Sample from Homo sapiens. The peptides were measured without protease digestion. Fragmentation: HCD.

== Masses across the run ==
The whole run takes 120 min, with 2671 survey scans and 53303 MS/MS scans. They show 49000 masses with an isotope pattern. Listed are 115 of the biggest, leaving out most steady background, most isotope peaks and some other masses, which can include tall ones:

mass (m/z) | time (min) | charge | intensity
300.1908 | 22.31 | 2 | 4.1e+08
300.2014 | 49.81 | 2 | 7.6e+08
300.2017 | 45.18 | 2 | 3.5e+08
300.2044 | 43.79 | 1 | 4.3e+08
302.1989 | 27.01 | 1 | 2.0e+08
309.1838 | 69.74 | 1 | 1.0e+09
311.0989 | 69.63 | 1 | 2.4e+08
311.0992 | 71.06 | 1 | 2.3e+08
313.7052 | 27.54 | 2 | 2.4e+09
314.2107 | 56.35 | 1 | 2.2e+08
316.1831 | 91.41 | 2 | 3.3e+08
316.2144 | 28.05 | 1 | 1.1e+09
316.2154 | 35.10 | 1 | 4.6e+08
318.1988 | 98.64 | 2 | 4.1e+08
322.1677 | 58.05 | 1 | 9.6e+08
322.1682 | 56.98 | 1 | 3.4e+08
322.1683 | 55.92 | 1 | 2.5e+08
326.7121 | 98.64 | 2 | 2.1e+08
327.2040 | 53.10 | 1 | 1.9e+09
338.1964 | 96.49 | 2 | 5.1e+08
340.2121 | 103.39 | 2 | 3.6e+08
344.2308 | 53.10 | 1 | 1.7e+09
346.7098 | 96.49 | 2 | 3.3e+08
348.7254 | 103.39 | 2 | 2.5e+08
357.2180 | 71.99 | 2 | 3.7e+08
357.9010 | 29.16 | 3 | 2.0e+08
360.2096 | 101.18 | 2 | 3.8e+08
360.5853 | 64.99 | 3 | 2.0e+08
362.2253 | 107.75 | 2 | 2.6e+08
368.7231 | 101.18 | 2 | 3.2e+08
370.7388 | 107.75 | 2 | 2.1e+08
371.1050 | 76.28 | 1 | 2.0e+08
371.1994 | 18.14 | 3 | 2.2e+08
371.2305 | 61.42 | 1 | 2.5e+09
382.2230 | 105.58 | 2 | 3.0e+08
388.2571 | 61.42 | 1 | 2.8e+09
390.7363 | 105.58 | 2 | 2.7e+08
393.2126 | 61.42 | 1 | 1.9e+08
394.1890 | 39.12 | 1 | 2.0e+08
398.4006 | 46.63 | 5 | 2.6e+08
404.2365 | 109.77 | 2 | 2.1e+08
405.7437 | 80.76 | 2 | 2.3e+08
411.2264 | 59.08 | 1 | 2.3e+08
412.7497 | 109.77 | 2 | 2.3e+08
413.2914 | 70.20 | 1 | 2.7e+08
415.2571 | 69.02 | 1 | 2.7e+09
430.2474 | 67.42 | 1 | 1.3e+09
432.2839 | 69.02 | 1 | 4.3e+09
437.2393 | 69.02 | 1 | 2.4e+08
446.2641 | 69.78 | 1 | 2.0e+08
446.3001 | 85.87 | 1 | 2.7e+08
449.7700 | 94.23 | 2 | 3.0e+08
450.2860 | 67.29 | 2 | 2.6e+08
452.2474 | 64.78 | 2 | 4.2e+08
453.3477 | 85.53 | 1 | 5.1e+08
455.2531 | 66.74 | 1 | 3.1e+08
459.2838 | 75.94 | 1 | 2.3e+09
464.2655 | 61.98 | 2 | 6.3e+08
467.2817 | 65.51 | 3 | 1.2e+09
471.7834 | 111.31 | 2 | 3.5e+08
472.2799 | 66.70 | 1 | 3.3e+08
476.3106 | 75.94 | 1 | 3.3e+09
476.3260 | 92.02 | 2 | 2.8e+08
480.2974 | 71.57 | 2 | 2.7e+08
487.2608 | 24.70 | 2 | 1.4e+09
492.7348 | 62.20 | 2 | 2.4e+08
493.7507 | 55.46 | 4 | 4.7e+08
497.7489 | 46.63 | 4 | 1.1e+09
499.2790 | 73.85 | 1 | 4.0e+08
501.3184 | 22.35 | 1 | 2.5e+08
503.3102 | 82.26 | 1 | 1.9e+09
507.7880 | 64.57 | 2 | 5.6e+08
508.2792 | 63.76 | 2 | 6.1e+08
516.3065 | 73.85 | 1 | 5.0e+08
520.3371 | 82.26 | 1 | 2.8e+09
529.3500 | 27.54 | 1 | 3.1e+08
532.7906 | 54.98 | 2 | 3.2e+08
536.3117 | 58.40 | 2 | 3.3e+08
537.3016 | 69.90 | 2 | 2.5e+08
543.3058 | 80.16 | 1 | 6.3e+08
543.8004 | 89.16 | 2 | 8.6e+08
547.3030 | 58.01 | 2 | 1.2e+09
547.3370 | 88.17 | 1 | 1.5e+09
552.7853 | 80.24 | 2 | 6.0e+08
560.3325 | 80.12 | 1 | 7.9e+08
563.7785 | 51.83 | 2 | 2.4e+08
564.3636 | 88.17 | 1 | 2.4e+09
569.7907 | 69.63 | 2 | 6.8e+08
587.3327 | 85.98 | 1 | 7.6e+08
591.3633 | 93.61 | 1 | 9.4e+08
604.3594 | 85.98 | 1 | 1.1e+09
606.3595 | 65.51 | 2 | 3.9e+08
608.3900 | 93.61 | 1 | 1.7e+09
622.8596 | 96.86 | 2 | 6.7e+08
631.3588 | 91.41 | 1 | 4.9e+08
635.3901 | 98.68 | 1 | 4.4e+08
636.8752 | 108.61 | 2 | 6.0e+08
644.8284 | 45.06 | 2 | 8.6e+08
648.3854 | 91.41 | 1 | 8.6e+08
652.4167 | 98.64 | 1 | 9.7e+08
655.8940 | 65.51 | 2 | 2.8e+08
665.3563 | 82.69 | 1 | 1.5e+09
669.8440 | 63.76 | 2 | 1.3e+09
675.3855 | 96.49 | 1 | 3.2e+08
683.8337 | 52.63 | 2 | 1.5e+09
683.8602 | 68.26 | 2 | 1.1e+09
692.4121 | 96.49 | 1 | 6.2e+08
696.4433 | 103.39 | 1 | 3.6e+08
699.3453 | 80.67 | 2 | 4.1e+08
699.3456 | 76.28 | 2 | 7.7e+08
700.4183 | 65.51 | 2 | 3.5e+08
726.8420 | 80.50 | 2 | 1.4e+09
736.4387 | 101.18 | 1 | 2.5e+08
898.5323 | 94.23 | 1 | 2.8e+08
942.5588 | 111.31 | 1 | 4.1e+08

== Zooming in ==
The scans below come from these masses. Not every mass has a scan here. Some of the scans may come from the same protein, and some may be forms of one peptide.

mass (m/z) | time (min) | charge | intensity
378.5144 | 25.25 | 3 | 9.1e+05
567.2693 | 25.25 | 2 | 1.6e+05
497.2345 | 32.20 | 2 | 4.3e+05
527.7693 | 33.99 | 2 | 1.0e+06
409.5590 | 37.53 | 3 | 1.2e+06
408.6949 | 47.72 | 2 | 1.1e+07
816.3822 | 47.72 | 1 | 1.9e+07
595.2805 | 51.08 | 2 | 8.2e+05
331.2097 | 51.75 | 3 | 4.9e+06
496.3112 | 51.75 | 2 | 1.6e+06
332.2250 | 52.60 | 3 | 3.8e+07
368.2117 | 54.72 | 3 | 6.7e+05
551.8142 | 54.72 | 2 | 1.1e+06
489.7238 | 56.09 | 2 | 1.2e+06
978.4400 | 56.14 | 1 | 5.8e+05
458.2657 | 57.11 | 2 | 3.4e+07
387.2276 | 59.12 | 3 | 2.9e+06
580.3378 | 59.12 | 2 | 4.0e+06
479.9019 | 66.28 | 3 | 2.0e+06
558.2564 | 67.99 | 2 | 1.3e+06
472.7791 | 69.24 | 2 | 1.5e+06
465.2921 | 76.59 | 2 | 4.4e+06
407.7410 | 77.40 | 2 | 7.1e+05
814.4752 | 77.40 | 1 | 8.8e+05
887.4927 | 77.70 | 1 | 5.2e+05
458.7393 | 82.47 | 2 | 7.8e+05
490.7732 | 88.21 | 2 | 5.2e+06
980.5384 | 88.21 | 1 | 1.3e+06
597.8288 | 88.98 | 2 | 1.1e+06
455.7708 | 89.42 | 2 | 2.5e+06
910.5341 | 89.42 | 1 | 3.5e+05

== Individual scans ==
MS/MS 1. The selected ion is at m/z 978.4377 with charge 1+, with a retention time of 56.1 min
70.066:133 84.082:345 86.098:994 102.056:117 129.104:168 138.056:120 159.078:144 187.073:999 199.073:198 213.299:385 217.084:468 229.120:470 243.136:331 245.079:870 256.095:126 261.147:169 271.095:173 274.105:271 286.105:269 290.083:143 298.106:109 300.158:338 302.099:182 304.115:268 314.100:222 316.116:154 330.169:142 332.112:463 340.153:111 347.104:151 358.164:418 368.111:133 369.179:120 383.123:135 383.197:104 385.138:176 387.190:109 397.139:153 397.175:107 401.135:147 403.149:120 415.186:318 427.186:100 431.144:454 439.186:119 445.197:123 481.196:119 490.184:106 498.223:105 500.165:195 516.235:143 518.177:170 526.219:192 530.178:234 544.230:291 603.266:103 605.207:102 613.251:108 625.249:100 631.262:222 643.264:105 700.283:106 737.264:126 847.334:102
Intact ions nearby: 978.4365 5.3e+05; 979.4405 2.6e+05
Peptide: GEIDESSEL
Probability: 99%
Protein: Serine/threonine-protein kinase N2 (PKN2, Q16513)
Assigned peaks: imm(L/I) at 86.098, imm(E) at 102.056, a2 at 159.078, b2 at 187.073, y2-H2O at 243.136, y2 at 261.147, ESS-H2O internal at 286.105, b3 at 300.158, ESS internal at 304.115, DES-H2O internal at 314.100, y3-H2O at 330.169, DES internal at 332.112, EID-H2O internal at 340.153, EID internal at 358.164, a4 at 387.190, b4-H2O at 397.175, b4 at 415.186, IDES internal at 445.197, a5 at 516.235, b5-H2O at 526.219, b5 at 544.230, a6 at 603.266, b6-H2O at 613.251, b6 at 631.262, b7-H2O at 700.283, b8 at 847.334

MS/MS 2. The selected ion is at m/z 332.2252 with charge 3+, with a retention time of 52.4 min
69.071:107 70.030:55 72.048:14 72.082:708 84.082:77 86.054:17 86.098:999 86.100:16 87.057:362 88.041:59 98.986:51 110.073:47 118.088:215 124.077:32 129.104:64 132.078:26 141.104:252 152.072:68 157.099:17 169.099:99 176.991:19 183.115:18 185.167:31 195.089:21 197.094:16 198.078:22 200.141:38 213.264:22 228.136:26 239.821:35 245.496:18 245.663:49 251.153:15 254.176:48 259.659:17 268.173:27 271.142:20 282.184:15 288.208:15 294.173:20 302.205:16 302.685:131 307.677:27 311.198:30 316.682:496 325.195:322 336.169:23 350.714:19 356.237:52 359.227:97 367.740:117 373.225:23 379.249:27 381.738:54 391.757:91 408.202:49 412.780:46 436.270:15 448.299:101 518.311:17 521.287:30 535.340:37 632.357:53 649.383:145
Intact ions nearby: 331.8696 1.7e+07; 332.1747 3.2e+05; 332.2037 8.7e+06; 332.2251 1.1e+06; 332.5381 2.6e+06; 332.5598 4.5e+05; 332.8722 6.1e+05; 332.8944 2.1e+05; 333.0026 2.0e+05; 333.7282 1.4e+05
Peptide: KLHGGKKKV
Probability: 70%
Also possible: something else (30%)
Protein: Stabilin-2 (STAB2, Q8WWQ8), if the peptide is right
Assigned peaks: imm(V) at 72.082, imm(K-NH3) at 84.082, imm(L/I) at 86.098, imm(H) at 110.073, y1 at 118.088, b6-NH3++ at 302.685, b6++ at 311.198, b3 at 379.249, b4 at 436.270

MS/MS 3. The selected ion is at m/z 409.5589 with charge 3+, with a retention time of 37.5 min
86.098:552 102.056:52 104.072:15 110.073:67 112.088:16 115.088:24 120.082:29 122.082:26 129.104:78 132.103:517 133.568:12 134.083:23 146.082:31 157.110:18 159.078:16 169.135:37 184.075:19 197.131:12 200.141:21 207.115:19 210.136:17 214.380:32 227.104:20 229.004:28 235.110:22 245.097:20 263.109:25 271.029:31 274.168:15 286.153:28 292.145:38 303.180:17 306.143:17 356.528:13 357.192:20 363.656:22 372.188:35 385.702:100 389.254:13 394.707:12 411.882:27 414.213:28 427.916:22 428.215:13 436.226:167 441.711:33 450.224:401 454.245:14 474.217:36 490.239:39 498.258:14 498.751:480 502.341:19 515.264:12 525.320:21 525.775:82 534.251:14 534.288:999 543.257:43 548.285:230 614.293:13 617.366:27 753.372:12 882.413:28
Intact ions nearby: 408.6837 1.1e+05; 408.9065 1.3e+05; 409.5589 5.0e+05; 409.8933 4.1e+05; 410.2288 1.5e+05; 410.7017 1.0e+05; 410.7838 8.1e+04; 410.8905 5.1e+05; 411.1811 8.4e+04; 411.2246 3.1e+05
Peptide: REQEAREPVL
Probability: 99%
Protein: Enhancer of mRNA-decapping protein 4 (EDC4, Q6P2E9)
Assigned peaks: imm(L/I) at 86.098, imm(E) at 102.056, imm(R-NH3) at 112.088, y1 at 132.103, PV-CO internal at 169.135, PV internal at 197.131, EP internal at 227.104, b2 at 286.153, EAR internal at 357.192, b6++ at 385.702, b3 at 414.213, b7-NH3++ at 441.711, b7++ at 450.224, AREP internal at 454.245, b8-NH3++ at 490.239, b8++ at 498.751, a4 at 515.264, b4 at 543.257, b9++ at 548.285, b5 at 614.293, b6-NH3 at 753.372, b7-NH3 at 882.413

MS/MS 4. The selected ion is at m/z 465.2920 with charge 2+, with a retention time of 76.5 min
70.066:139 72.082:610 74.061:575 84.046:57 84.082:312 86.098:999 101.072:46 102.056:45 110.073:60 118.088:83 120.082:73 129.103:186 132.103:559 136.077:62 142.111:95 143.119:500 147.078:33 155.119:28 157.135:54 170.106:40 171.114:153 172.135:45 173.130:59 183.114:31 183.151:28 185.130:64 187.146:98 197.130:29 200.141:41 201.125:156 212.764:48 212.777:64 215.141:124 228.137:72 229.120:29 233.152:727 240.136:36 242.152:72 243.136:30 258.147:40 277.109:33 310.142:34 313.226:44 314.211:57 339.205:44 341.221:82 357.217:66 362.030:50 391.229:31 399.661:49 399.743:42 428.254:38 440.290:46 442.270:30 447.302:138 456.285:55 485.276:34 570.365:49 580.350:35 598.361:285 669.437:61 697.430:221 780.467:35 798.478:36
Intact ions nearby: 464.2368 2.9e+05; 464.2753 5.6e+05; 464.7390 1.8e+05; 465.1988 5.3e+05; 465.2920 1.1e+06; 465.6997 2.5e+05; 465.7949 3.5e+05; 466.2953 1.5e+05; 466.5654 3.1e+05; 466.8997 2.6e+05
Peptide: KEVAGLVTL
Probability: 99%
Protein: Large ribosomal subunit protein uL11m (MRPL11, Q9Y3B7)
Assigned peaks: imm(V) at 72.082, imm(T) at 74.061, imm(E-H2O) at 84.046, imm(K-NH3) at 84.082, imm(L/I) at 86.098, imm(E) at 102.056, y1 at 132.103, VA-CO internal at 143.119, VA internal at 171.114, VT-CO internal at 173.130, VT-H2O internal at 183.114, VT internal at 201.125, y2-H2O at 215.141, VAG internal at 228.137, EV internal at 229.120, y2 at 233.152, b2-H2O at 240.136, AGL internal at 242.152, b2 at 258.147, y3-H2O at 314.211, b3-H2O at 339.205, VAGL internal at 341.221, b3 at 357.217, b8-NH3++ at 391.229, b8++ at 399.743, b4 at 428.254, prec-H2O++ at 456.285, b5 at 485.276, a6 at 570.365, b6-H2O at 580.350, b6 at 598.361, a7 at 669.437, b7 at 697.430, b8-H2O at 780.467, b8 at 798.478

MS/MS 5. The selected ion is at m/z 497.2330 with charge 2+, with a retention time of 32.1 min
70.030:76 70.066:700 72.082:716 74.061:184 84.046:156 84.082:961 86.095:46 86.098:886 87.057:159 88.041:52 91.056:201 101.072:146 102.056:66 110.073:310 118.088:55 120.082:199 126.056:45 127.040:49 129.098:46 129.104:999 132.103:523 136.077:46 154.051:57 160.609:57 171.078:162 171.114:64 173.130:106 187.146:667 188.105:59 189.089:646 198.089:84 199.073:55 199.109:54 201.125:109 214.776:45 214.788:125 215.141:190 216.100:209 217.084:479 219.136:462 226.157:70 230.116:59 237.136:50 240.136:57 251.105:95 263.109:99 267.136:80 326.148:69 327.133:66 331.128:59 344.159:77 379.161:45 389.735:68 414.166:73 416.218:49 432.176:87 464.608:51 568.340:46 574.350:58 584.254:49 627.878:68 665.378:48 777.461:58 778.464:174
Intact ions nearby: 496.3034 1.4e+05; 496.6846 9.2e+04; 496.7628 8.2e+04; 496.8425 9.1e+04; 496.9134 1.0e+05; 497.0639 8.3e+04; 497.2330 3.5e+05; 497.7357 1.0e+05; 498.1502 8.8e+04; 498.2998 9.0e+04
Peptide: SENTQNTSL
Probability: 99%
Protein: Sentrin-specific protease 6 (SENP6, Q9GZR1)
Assigned peaks: imm(T) at 74.061, imm(E-H2O) at 84.046, imm(L/I) at 86.098, imm(N) at 87.057, imm(Q) at 101.072, imm(E) at 102.056, y1 at 132.103, a2 at 189.089, b2-H2O at 199.073, y2-H2O at 201.125, b2 at 217.084, y2 at 219.136, NTQ-H2O internal at 326.148, b3 at 331.128, NTQ internal at 344.159, b4-H2O at 414.166, y4-H2O at 416.218, b4 at 432.176

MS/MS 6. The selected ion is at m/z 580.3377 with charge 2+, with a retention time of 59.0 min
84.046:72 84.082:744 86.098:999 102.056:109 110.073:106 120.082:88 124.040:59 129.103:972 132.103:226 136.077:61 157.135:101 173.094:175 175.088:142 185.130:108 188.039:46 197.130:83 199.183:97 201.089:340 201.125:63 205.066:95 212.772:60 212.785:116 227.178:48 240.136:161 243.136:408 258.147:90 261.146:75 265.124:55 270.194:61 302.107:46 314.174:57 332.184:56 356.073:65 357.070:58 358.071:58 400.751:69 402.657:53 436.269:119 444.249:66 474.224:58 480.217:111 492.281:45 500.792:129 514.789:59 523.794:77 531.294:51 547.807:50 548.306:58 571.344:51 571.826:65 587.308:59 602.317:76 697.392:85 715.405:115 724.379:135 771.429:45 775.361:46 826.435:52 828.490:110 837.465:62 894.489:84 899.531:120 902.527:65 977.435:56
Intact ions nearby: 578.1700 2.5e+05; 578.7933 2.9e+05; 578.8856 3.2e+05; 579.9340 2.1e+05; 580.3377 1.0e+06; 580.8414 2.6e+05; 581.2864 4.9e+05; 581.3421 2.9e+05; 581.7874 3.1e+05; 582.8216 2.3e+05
Peptide: KESEKIIAEL
Probability: 99%
Protein: Kinesin-like protein KIF1B (KIF1B, O60333)
Assigned peaks: imm(E-H2O) at 84.046, imm(K-NH3) at 84.082, imm(L/I) at 86.098, imm(E) at 102.056, y1 at 132.103, b2-H2O at 240.136, y2-H2O at 243.136, b2 at 258.147, y2 at 261.146, y3-H2O at 314.174, y3 at 332.184, b4 at 474.224, b9++ at 514.789, prec-NH3++ at 571.826, b5 at 602.317, b6-H2O at 697.392, b6 at 715.405, b7 at 828.490, b8 at 899.531, y8 at 902.527

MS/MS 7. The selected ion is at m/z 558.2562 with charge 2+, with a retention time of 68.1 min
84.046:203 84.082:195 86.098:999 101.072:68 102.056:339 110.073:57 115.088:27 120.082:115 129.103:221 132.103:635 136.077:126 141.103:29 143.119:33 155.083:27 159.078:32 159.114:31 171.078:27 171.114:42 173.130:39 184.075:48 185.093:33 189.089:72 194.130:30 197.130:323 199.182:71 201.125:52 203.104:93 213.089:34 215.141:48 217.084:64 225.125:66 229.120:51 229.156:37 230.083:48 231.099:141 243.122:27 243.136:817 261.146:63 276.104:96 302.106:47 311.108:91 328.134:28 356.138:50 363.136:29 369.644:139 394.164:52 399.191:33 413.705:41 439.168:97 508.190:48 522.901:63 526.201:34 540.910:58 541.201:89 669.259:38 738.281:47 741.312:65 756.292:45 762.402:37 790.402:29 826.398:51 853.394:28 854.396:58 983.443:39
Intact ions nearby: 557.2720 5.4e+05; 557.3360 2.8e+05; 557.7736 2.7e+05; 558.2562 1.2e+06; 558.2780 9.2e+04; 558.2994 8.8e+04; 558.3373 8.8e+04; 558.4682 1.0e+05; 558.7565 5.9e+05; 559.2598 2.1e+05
Peptide: TEYM(+15.99)QSVEL
Probability: 99%
Protein: Kinesin heavy chain isoform 5A (KIF5A, Q12840)
Assigned peaks: imm(E-H2O) at 84.046, imm(L/I) at 86.098, imm(Q) at 101.072, imm(E) at 102.056, y1 at 132.103, imm(Y) at 136.077, VE-CO internal at 201.125, a2 at 203.104, b2-H2O at 213.089, VE internal at 229.120, b2 at 231.099, y2-H2O at 243.136, y2 at 261.146, M(+15.99)Q internal at 276.104, YM(+15.99) internal at 311.108, M(+15.99)QS internal at 363.136, b3 at 394.164, YM(+15.99)Q internal at 439.168, YM(+15.99)QS internal at 526.201, b4 at 541.201, b5 at 669.259, b6-H2O at 738.281, b6 at 756.292

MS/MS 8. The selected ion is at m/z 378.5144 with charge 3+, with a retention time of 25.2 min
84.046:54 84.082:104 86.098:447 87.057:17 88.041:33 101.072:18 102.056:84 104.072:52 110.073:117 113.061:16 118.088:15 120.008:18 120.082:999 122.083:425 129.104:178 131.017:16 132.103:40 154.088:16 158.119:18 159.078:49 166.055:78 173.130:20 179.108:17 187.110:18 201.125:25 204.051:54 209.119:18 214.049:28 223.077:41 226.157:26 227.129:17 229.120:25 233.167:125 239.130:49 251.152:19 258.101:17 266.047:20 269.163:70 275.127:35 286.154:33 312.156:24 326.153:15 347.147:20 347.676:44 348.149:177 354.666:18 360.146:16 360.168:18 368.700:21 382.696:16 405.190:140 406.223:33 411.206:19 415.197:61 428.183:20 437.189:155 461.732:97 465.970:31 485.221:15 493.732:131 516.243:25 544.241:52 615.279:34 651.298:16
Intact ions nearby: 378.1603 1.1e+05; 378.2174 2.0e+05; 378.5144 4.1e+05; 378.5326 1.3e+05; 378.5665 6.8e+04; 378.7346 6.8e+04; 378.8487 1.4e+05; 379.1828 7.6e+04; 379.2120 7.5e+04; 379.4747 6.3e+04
Peptide: FLDNQRHGM(+15.99)
Probability: 99%
Protein: Serine/threonine-protein kinase N2 (PKN2, Q16513)
Assigned peaks: imm(Q-NH3) at 84.046, imm(L/I) at 86.098, imm(N) at 87.057, imm(D) at 88.041, imm(Q) at 101.072, y1-CH4SO at 102.056, imm(H) at 110.073, imm(F) at 120.082, y2-CH4SO at 159.078, y1 at 166.055, LD-CO internal at 201.125, y2 at 223.077, LD internal at 229.120, a2 at 233.167, y7-CH4SO++ at 405.190, y7-H2O++ at 428.183, y7++ at 437.189, y8-CH4SO++ at 461.732, y8-NH3++ at 485.221, y8++ at 493.732, y4 at 516.243
Probable co-eluting peptide: REEEAIHHL (3+), giving y1 at 132.103, y2 at 269.163, b2 at 286.154, y3 at 406.223, b3 at 415.197, b4 at 544.241, b5 at 615.279

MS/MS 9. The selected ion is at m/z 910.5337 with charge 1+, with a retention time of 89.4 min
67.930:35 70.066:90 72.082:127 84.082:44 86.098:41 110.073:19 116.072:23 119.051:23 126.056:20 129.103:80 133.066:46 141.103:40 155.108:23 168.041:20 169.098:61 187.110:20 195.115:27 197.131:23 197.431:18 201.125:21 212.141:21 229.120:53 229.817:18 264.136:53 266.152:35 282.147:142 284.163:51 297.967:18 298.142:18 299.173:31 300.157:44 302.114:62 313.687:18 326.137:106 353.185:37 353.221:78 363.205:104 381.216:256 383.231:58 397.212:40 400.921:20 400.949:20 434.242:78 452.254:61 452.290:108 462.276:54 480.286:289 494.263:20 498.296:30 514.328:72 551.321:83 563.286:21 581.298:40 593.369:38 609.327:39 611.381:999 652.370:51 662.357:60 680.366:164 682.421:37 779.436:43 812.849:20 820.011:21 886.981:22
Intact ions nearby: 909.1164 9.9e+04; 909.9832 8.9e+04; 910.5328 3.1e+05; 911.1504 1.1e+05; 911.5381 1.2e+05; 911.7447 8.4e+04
Peptide: VEAPPSVVL
Probability: 99%
Protein: StAR-related lipid transfer protein 13 (STARD13, Q9Y3M8)
Assigned peaks: imm(P) at 70.066, imm(V) at 72.082, imm(L/I) at 86.098, AP-CO internal at 141.103, AP internal at 169.098, SV internal at 187.110, PP internal at 195.115, a2 at 201.125, b2 at 229.120, PPS-H2O internal at 264.136, APP internal at 266.152, PPS internal at 282.147, PSV internal at 284.163, EAP internal at 298.142, b3 at 300.157, APPS internal at 353.185, PPSV internal at 381.216, PSVV internal at 383.231, b4 at 397.212, PPSVV internal at 480.286, b5 at 494.263, y5 at 514.328, b6-H2O at 563.286, b6 at 581.298, y6-H2O at 593.369, y6 at 611.381, a7 at 652.370, b7-H2O at 662.357, b7 at 680.366, y7 at 682.421, b8 at 779.436

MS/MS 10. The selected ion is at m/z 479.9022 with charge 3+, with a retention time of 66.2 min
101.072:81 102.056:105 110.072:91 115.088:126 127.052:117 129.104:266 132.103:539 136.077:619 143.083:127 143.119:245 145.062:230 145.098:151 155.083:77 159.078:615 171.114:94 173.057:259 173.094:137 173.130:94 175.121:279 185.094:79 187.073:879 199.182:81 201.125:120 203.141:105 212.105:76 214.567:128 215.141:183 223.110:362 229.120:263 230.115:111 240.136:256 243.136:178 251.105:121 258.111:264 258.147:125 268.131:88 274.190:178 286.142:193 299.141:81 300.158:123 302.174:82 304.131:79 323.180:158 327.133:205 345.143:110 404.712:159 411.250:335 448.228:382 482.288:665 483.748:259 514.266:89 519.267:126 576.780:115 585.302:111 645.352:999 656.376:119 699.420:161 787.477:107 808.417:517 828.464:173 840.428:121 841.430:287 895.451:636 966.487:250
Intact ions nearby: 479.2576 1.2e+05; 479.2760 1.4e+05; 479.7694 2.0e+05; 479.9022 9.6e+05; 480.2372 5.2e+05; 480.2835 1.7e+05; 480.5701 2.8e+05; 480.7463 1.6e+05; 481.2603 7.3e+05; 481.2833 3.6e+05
Peptide: unidentified

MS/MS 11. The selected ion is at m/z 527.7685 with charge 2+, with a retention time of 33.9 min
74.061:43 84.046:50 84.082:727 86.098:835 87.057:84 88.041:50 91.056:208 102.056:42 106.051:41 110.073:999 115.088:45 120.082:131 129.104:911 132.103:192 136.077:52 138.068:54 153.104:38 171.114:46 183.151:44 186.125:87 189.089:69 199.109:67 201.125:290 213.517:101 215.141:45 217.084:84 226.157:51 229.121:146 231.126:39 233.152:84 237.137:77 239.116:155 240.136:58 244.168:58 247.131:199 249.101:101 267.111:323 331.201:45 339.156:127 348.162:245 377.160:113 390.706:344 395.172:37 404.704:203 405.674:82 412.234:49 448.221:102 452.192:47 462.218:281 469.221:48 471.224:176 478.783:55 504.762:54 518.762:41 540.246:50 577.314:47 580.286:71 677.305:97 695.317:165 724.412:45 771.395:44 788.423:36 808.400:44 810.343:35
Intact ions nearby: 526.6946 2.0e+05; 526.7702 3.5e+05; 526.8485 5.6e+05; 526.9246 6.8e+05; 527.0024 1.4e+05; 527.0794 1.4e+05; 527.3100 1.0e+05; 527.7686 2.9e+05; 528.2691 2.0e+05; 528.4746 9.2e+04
Peptide: HEQGKDIDL
Probability: 99%
Protein: Elongator complex protein 3 (ELP3, Q9H9T3)
Assigned peaks: imm(E-H2O) at 84.046, imm(K-NH3) at 84.082, imm(L/I) at 86.098, imm(D) at 88.041, imm(E) at 102.056, imm(H) at 110.073, y1 at 132.103, GK internal at 186.125, y2-H2O at 229.121, a2 at 239.116, y2 at 247.131, b2-H2O at 249.101, b2 at 267.111, b6-H2O++ at 339.156, b6++ at 348.162, b3-H2O at 377.160, b3 at 395.172, b7++ at 404.704, b4 at 452.192, b8++ at 462.218, prec-H2O++ at 518.762, b5 at 580.286, b6-H2O at 677.305, b6 at 695.317, y7-NH3 at 771.395, y7 at 788.423, b7 at 808.400

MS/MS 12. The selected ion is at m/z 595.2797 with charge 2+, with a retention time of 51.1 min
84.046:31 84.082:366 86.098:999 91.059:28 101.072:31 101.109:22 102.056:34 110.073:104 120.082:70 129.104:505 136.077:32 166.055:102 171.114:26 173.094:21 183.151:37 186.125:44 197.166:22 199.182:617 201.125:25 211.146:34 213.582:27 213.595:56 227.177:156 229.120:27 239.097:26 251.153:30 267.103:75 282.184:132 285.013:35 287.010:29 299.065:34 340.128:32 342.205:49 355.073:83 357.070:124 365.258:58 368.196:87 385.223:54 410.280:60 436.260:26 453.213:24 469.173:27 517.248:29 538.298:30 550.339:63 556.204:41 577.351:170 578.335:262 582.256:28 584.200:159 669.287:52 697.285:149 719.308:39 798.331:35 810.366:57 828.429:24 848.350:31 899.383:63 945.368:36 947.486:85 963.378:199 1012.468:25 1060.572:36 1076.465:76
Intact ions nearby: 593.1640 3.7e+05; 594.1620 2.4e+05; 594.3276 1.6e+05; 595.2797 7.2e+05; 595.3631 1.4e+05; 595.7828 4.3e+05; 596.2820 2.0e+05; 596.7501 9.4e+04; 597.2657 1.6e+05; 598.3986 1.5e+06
Peptide: ILDESDHITM(+15.99)
Probability: 99%
Protein: Serine/threonine-protein kinase RIO2 (RIOK2, Q9BVS4)
Assigned peaks: imm(E-H2O) at 84.046, imm(L/I) at 86.098, imm(E) at 102.056, imm(H) at 110.073, y1 at 166.055, a2 at 199.182, LD-CO internal at 201.125, b2 at 227.177, LD internal at 229.120, HI internal at 251.153, y2 at 267.103, SDH internal at 340.128, b3 at 342.205, SDHI internal at 453.213, ESDH internal at 469.173, y4 at 517.248, y6 at 719.308, b7 at 810.366, y7 at 848.350, y8-CH4SO at 899.383, y8-H2O at 945.368, y8 at 963.378, y9-CH4SO at 1012.468, y9 at 1076.465

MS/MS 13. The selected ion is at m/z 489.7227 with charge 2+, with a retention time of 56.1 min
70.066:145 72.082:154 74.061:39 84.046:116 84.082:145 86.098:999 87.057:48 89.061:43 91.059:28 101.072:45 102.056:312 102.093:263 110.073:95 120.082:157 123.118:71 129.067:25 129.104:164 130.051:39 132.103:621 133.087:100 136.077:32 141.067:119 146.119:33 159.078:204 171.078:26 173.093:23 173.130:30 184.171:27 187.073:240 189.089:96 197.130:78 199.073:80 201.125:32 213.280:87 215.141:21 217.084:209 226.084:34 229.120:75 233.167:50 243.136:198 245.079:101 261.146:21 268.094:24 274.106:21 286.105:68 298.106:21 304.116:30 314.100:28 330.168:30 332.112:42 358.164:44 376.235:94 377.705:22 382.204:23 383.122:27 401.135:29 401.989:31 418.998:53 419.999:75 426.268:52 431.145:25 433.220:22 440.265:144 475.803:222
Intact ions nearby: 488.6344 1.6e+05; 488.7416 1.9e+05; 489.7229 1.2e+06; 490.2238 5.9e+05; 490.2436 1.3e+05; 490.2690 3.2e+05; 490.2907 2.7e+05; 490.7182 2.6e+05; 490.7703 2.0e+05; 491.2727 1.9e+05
Peptide: GEIDESSEL
Probability: 75%
Also possible: TDDESVAEI (5%); something else (20%)
More than one peptide fits the precursor and some of the fragments.
Protein: Serine/threonine-protein kinase N2 (PKN2, Q16513), if the peptide is right
Assigned peaks (top candidate): imm(E-H2O) at 84.046, imm(L/I) at 86.098, imm(E) at 102.056, y1 at 132.103, a2 at 159.078, b2 at 187.073, y2-H2O at 243.136, y2 at 261.146, ESS-H2O internal at 286.105, ESS internal at 304.116, DES-H2O internal at 314.100, y3-H2O at 330.168, DES internal at 332.112, EID internal at 358.164

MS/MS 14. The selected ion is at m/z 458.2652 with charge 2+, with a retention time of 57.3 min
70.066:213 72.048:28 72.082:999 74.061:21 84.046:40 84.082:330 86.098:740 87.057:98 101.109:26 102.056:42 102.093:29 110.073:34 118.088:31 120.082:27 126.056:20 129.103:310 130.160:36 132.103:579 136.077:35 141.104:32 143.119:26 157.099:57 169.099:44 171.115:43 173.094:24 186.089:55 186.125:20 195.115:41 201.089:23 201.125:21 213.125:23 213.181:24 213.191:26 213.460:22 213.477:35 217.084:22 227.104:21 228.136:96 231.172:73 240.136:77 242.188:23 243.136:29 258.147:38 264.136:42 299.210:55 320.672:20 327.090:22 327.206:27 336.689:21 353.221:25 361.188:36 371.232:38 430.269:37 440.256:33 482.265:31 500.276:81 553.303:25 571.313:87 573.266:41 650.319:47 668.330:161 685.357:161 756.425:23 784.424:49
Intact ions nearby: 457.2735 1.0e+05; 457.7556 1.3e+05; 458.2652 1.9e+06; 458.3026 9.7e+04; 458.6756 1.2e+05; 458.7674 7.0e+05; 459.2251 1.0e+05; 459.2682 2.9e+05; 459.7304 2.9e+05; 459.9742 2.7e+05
Peptide: no reliable match

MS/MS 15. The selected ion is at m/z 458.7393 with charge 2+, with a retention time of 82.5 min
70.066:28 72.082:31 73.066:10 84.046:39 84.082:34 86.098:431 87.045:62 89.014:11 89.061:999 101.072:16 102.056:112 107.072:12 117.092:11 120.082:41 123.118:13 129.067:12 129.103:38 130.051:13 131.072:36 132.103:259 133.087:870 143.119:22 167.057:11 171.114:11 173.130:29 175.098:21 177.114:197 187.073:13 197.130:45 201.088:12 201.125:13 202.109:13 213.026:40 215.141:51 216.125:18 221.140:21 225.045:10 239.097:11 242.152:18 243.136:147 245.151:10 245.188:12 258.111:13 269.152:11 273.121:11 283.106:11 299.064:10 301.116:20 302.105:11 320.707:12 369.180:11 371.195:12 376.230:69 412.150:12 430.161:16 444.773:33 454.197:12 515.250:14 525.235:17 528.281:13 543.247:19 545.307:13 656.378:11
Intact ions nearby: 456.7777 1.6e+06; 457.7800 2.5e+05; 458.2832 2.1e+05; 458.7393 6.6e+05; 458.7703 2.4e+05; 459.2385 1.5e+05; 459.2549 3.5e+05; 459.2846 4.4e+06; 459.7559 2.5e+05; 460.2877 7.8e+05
Peptide: no confident match

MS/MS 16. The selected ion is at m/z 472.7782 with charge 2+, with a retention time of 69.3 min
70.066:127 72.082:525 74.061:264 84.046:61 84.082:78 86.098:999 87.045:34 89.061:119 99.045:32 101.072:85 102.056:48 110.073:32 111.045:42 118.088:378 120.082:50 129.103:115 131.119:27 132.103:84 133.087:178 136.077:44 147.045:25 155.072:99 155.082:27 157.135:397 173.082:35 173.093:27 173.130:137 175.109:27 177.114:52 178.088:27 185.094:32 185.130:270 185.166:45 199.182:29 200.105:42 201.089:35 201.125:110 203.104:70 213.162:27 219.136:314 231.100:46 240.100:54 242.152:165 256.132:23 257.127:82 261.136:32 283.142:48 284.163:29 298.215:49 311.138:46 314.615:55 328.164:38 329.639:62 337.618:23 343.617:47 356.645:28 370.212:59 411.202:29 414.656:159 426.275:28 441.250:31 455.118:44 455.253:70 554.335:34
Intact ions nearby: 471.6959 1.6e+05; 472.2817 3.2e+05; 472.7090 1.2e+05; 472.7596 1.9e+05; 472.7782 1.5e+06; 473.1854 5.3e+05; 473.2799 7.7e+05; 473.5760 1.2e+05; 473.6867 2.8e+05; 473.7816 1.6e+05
Peptide: ALIQQATTV
Probability: 85%
Also possible: something else (15%)
Protein: Large ribosomal subunit protein uL6 (RPL9, P32969)
Assigned peaks: imm(V) at 72.082, imm(T) at 74.061, imm(Q-NH3) at 84.046, imm(L/I) at 86.098, imm(Q) at 101.072, y1 at 118.088, AT-H2O internal at 155.082, a2 at 157.135, AT internal at 173.093, TT-CO internal at 175.109, TT-H2O internal at 185.094, b2 at 185.130, QA internal at 200.105, y2-H2O at 201.125, TT internal at 203.104, y2 at 219.136, IQ internal at 242.152, QQ internal at 257.127, b3 at 298.215, QQA internal at 328.164, IQQ internal at 370.212, b4 at 426.275, IQQA internal at 441.250, b5 at 554.335

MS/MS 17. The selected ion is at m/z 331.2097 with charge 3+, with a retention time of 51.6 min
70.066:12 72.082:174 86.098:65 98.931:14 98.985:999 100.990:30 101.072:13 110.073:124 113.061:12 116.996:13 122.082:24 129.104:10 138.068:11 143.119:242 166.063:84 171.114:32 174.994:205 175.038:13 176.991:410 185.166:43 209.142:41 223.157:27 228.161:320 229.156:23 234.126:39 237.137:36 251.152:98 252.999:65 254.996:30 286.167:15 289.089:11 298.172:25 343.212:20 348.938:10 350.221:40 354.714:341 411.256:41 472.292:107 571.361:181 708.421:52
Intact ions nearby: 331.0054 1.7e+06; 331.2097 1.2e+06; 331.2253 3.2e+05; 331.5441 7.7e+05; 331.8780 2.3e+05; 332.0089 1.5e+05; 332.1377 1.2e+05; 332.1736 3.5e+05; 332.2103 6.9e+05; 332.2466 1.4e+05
Peptide: GIIHVISRP
Probability: 99%
Protein: Stabilin-2 (STAB2, Q8WWQ8)
Assigned peaks: imm(P) at 70.066, imm(V) at 72.082, imm(L/I) at 86.098, imm(H) at 110.073, a2 at 143.119, b2 at 171.114, IHV internal at 350.221, y6++ at 354.714, y7++ at 411.256, y4 at 472.292, y5 at 571.361, y6 at 708.421

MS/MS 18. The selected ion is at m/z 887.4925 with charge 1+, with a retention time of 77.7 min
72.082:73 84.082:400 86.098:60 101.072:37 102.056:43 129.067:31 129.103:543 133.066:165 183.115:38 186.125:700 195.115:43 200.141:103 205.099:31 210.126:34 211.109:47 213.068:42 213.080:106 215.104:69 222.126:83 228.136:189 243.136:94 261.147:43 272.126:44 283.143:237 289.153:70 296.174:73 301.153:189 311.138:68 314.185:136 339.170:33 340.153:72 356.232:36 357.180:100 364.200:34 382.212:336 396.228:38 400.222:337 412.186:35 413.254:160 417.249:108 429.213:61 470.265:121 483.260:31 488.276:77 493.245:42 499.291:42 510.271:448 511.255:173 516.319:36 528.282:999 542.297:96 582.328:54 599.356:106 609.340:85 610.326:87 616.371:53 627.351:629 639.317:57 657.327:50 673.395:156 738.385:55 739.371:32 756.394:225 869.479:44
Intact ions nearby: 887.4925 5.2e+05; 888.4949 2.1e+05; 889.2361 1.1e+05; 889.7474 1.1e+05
Peptide: VDGKQVEL
Probability: 98%
Protein: Transforming protein RhoA (RHOA, P61586) (or a close relative)
Assigned peaks: imm(V) at 72.082, imm(K-NH3) at 84.082, imm(L/I) at 86.098, imm(Q) at 101.072, imm(E) at 102.056, GK internal at 186.125, QV-CO internal at 200.141, b2 at 215.104, QV internal at 228.136, y2-H2O at 243.136, y2 at 261.147, b3 at 272.126, DGK internal at 301.153, GKQ internal at 314.185, QVE-H2O internal at 339.170, KQV internal at 356.232, QVE internal at 357.180, b4-H2O at 382.212, b4 at 400.222, GKQV internal at 413.254, DGKQ internal at 429.213, y4-H2O at 470.265, y4 at 488.276, b5-H2O at 510.271, b5-NH3 at 511.255, b5 at 528.282, a6 at 599.356, b6-H2O at 609.340, b6-NH3 at 610.326, y5 at 616.371, b6 at 627.351, y6 at 673.395, b7-H2O at 738.385, b7-NH3 at 739.371, b7 at 756.394, prec-H2O at 869.479

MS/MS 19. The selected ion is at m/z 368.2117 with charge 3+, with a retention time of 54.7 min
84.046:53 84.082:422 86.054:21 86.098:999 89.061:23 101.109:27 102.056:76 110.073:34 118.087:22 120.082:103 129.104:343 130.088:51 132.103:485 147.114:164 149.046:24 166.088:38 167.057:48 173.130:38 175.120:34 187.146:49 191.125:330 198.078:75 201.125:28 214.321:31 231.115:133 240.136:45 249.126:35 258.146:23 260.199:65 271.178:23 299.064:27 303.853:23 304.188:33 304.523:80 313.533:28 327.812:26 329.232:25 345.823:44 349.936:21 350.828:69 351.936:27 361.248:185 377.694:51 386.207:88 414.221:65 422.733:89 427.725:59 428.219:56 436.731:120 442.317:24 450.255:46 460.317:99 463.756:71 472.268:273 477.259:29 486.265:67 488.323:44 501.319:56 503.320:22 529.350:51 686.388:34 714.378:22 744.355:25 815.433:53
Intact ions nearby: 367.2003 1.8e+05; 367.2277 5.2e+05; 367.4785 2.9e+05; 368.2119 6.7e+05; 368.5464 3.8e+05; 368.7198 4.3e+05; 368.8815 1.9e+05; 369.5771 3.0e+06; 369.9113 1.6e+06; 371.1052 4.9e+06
Peptide: KEDELRTVL
Probability: 99%
Protein: NAD kinase 2, mitochondrial (NADK2, Q4G0N4)
Assigned peaks: imm(E-H2O) at 84.046, imm(K-NH3) at 84.082, imm(L/I) at 86.098, a1 at 101.109, imm(E) at 102.056, y1 at 132.103, b2-H2O at 240.136, b2 at 258.146, b6-NH3++ at 377.694, b6++ at 386.207, b7-H2O++ at 427.725, b7-NH3++ at 428.219, b7++ at 436.731, b8-H2O++ at 477.259, b8++ at 486.265, y4 at 488.323

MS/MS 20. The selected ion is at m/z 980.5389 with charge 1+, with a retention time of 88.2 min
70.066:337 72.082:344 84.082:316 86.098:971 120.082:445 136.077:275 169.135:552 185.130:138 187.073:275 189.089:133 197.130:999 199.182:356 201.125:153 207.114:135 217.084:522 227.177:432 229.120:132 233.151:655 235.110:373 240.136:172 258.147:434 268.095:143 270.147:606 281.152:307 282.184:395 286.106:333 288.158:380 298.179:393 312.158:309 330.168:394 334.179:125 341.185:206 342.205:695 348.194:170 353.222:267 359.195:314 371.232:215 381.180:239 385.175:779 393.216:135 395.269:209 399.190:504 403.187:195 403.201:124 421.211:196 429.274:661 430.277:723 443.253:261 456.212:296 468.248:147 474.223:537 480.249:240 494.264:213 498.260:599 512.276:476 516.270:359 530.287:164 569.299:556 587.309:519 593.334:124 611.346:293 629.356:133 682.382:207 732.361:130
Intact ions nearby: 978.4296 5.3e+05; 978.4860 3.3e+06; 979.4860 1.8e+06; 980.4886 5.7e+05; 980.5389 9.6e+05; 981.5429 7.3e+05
Peptide: ILDTSVAYV
Probability: 99%
Protein: Kinesin-like protein KIF1B (KIF1B, O60333)
Assigned peaks: imm(V) at 72.082, imm(L/I) at 86.098, imm(Y) at 136.077, a2 at 199.182, b2 at 227.177, SVA-H2O internal at 240.136, SVA internal at 258.147, TSV-H2O internal at 270.147, y2 at 281.152, TSV internal at 288.158, LDT-H2O internal at 312.158, LDT internal at 330.168, y3-H2O at 334.179, b3 at 342.205, TSVA internal at 359.195, DTSV internal at 403.187, SVAY internal at 421.211, b4 at 443.253, b5-H2O at 512.276, b5 at 530.287, b6-H2O at 611.346, b6 at 629.356, b7-H2O at 682.382

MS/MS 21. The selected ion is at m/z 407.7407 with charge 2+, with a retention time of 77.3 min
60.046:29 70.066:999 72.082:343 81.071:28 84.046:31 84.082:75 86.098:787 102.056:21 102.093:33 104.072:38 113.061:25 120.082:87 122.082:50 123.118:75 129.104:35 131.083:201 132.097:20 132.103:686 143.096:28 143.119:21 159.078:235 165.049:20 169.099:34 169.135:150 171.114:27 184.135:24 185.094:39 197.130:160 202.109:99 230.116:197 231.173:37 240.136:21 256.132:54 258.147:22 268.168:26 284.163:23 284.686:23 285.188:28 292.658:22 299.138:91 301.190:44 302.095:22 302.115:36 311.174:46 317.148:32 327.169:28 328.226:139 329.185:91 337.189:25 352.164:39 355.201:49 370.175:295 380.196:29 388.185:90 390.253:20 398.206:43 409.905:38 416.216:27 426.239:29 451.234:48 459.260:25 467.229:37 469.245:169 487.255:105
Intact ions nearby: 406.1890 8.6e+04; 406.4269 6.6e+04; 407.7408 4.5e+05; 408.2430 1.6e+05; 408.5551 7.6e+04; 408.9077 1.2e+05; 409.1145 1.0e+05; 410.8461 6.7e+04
Peptide: SAAVSAPVL
Probability: 99%
Protein: KiSS-1 receptor (KISS1R, Q969F8)
Assigned peaks: a1 at 60.046, imm(P) at 70.066, imm(V) at 72.082, imm(L/I) at 86.098, a2 at 131.083, y1 at 132.103, AV-CO internal at 143.119, b2 at 159.078, AP internal at 169.099, PV-CO internal at 169.135, AV internal at 171.114, PV internal at 197.130, b3 at 230.116, y2 at 231.173, AVS-H2O internal at 240.136, SAP internal at 256.132, AVS internal at 258.147, APV internal at 268.168, a4 at 301.190, b4-H2O at 311.174, y3 at 328.226, b4 at 329.185, VSAP internal at 355.201, b5-H2O at 398.206, b5 at 416.216, a6 at 459.260, b6-H2O at 469.245, b6 at 487.255

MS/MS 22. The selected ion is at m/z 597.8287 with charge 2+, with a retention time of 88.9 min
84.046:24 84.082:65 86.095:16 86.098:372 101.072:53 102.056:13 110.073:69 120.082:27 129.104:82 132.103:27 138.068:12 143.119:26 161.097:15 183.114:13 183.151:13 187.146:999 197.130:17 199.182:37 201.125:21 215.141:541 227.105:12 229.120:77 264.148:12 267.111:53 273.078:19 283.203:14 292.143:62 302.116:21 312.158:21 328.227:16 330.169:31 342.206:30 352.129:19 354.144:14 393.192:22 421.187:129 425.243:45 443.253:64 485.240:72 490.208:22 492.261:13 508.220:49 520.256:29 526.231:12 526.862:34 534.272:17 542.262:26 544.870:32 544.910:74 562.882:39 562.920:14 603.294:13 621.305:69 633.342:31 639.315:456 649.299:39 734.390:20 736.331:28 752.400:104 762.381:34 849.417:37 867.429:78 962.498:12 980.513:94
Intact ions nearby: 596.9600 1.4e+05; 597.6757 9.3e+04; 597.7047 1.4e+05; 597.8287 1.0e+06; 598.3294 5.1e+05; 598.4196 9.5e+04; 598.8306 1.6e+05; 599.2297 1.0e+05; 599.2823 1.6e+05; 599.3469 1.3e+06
Peptide: TLIDLPGHESL
Probability: 99%
Protein: Signal recognition particle receptor subunit beta (SRPRB, Q9Y5M8)
Assigned peaks: imm(E-H2O) at 84.046, imm(L/I) at 86.098, imm(E) at 102.056, imm(H) at 110.073, y1 at 132.103, a2 at 187.146, b2-H2O at 197.130, y2-H2O at 201.125, b2 at 215.141, ID internal at 229.120, HE internal at 267.111, PGH internal at 292.143, b3 at 328.227, y3-H2O at 330.169, LID internal at 342.206, HES internal at 354.144, PGHE internal at 421.187, b4-H2O at 425.243, b4 at 443.253, y4 at 485.240, PGHES internal at 508.220, y5 at 542.262, y6-H2O at 621.305, y6 at 639.315, y7-H2O at 734.390, y7 at 752.400, y8-H2O at 849.417, y8 at 867.429, y9-H2O at 962.498, y9 at 980.513

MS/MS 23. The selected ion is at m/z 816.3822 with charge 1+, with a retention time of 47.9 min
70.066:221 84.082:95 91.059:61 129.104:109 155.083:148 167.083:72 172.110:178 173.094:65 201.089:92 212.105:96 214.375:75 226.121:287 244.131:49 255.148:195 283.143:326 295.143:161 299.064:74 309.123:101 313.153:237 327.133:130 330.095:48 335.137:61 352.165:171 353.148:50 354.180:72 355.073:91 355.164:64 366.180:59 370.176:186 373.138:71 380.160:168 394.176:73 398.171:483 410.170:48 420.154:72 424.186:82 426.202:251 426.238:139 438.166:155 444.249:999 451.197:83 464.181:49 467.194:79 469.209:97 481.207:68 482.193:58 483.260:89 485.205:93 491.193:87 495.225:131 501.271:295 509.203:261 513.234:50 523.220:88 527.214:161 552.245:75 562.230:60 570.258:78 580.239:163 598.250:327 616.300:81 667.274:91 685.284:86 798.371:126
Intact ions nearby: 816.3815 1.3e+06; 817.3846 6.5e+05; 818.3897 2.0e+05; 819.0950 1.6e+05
Peptide: AEDGPGASL
Probability: 99%
Protein: Obscurin-like protein 1 (OBSL1, O75147)
Assigned peaks: imm(P) at 70.066, a2 at 173.094, b2 at 201.089, GPG internal at 212.105, PGA internal at 226.121, GPGA internal at 283.143, PGAS internal at 313.153, DGPG internal at 327.133, b4 at 373.138, y5-H2O at 426.238, y5 at 444.249, y6-H2O at 483.260, y6 at 501.271, b6-H2O at 509.203, b6 at 527.214, a7 at 570.258, b7-H2O at 580.239, b7 at 598.250, y7 at 616.300, b8-H2O at 667.274, b8 at 685.284, prec-H2O at 798.371

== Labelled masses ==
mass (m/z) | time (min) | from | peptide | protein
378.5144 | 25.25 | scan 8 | FLDNQRHGM(+15.99) | PKN2
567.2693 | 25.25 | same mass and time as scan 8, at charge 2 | FLDNQRHGM(+15.99) | PKN2
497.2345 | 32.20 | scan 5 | SENTQNTSL | SENP6
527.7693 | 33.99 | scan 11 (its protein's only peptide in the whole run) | HEQGKDIDL | ELP3 (rests on one peptide)
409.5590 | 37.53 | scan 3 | REQEAREPVL | EDC4
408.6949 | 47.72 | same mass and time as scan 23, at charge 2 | AEDGPGASL | OBSL1
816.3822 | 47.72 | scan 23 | AEDGPGASL | OBSL1
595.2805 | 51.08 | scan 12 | ILDESDHITM(+15.99) | RIOK2
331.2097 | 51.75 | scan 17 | GIIHVISRP | STAB2
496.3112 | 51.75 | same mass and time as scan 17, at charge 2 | GIIHVISRP | STAB2
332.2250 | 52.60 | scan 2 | KLHGGKKKV (uncertain) | STAB2, if the peptide is right
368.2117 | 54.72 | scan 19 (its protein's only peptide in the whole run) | KEDELRTVL | NADK2 (rests on one peptide)
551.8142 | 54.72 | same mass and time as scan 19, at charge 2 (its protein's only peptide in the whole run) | KEDELRTVL | NADK2 (rests on one peptide)
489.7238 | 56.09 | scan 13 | GEIDESSEL (uncertain) | PKN2, if the peptide is right
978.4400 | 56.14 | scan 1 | GEIDESSEL | PKN2
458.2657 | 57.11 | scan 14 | unlabelled | -
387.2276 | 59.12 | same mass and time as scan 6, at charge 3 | KESEKIIAEL | KIF1B
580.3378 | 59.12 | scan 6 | KESEKIIAEL | KIF1B
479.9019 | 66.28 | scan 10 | unlabelled | -
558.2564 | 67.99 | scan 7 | TEYM(+15.99)QSVEL | KIF5A
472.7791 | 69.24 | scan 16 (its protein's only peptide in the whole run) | ALIQQATTV | RPL9 (rests on one peptide)
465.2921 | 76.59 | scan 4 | KEVAGLVTL | MRPL11
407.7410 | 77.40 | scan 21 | SAAVSAPVL | KISS1R
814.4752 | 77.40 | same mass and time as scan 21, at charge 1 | SAAVSAPVL | KISS1R
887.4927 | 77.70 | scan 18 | VDGKQVEL | RHOA (or a close relative)
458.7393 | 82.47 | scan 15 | unlabelled | -
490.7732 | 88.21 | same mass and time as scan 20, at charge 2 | ILDTSVAYV | KIF1B
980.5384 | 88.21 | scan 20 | ILDTSVAYV | KIF1B
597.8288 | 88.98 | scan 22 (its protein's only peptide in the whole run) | TLIDLPGHESL | SRPRB (rests on one peptide)
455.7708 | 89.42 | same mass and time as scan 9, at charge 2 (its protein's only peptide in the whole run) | VEAPPSVVL | STARD13 (rests on one peptide)
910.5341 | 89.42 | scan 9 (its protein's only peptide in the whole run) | VEAPPSVVL | STARD13 (rests on one peptide)

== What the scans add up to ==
- Scans 1 and 8: 2 peptides of Serine/threonine-protein kinase N2 (PKN2, Q16513). These scans cover residues 454-462 and 585-593 of its 984 residues. Scan 13 may belong here too.
- Scans 6 and 20: 2 peptides of Kinesin-like protein KIF1B (KIF1B, O60333). These scans cover residues 478-487 and 1464-1472 of its 1816 residues.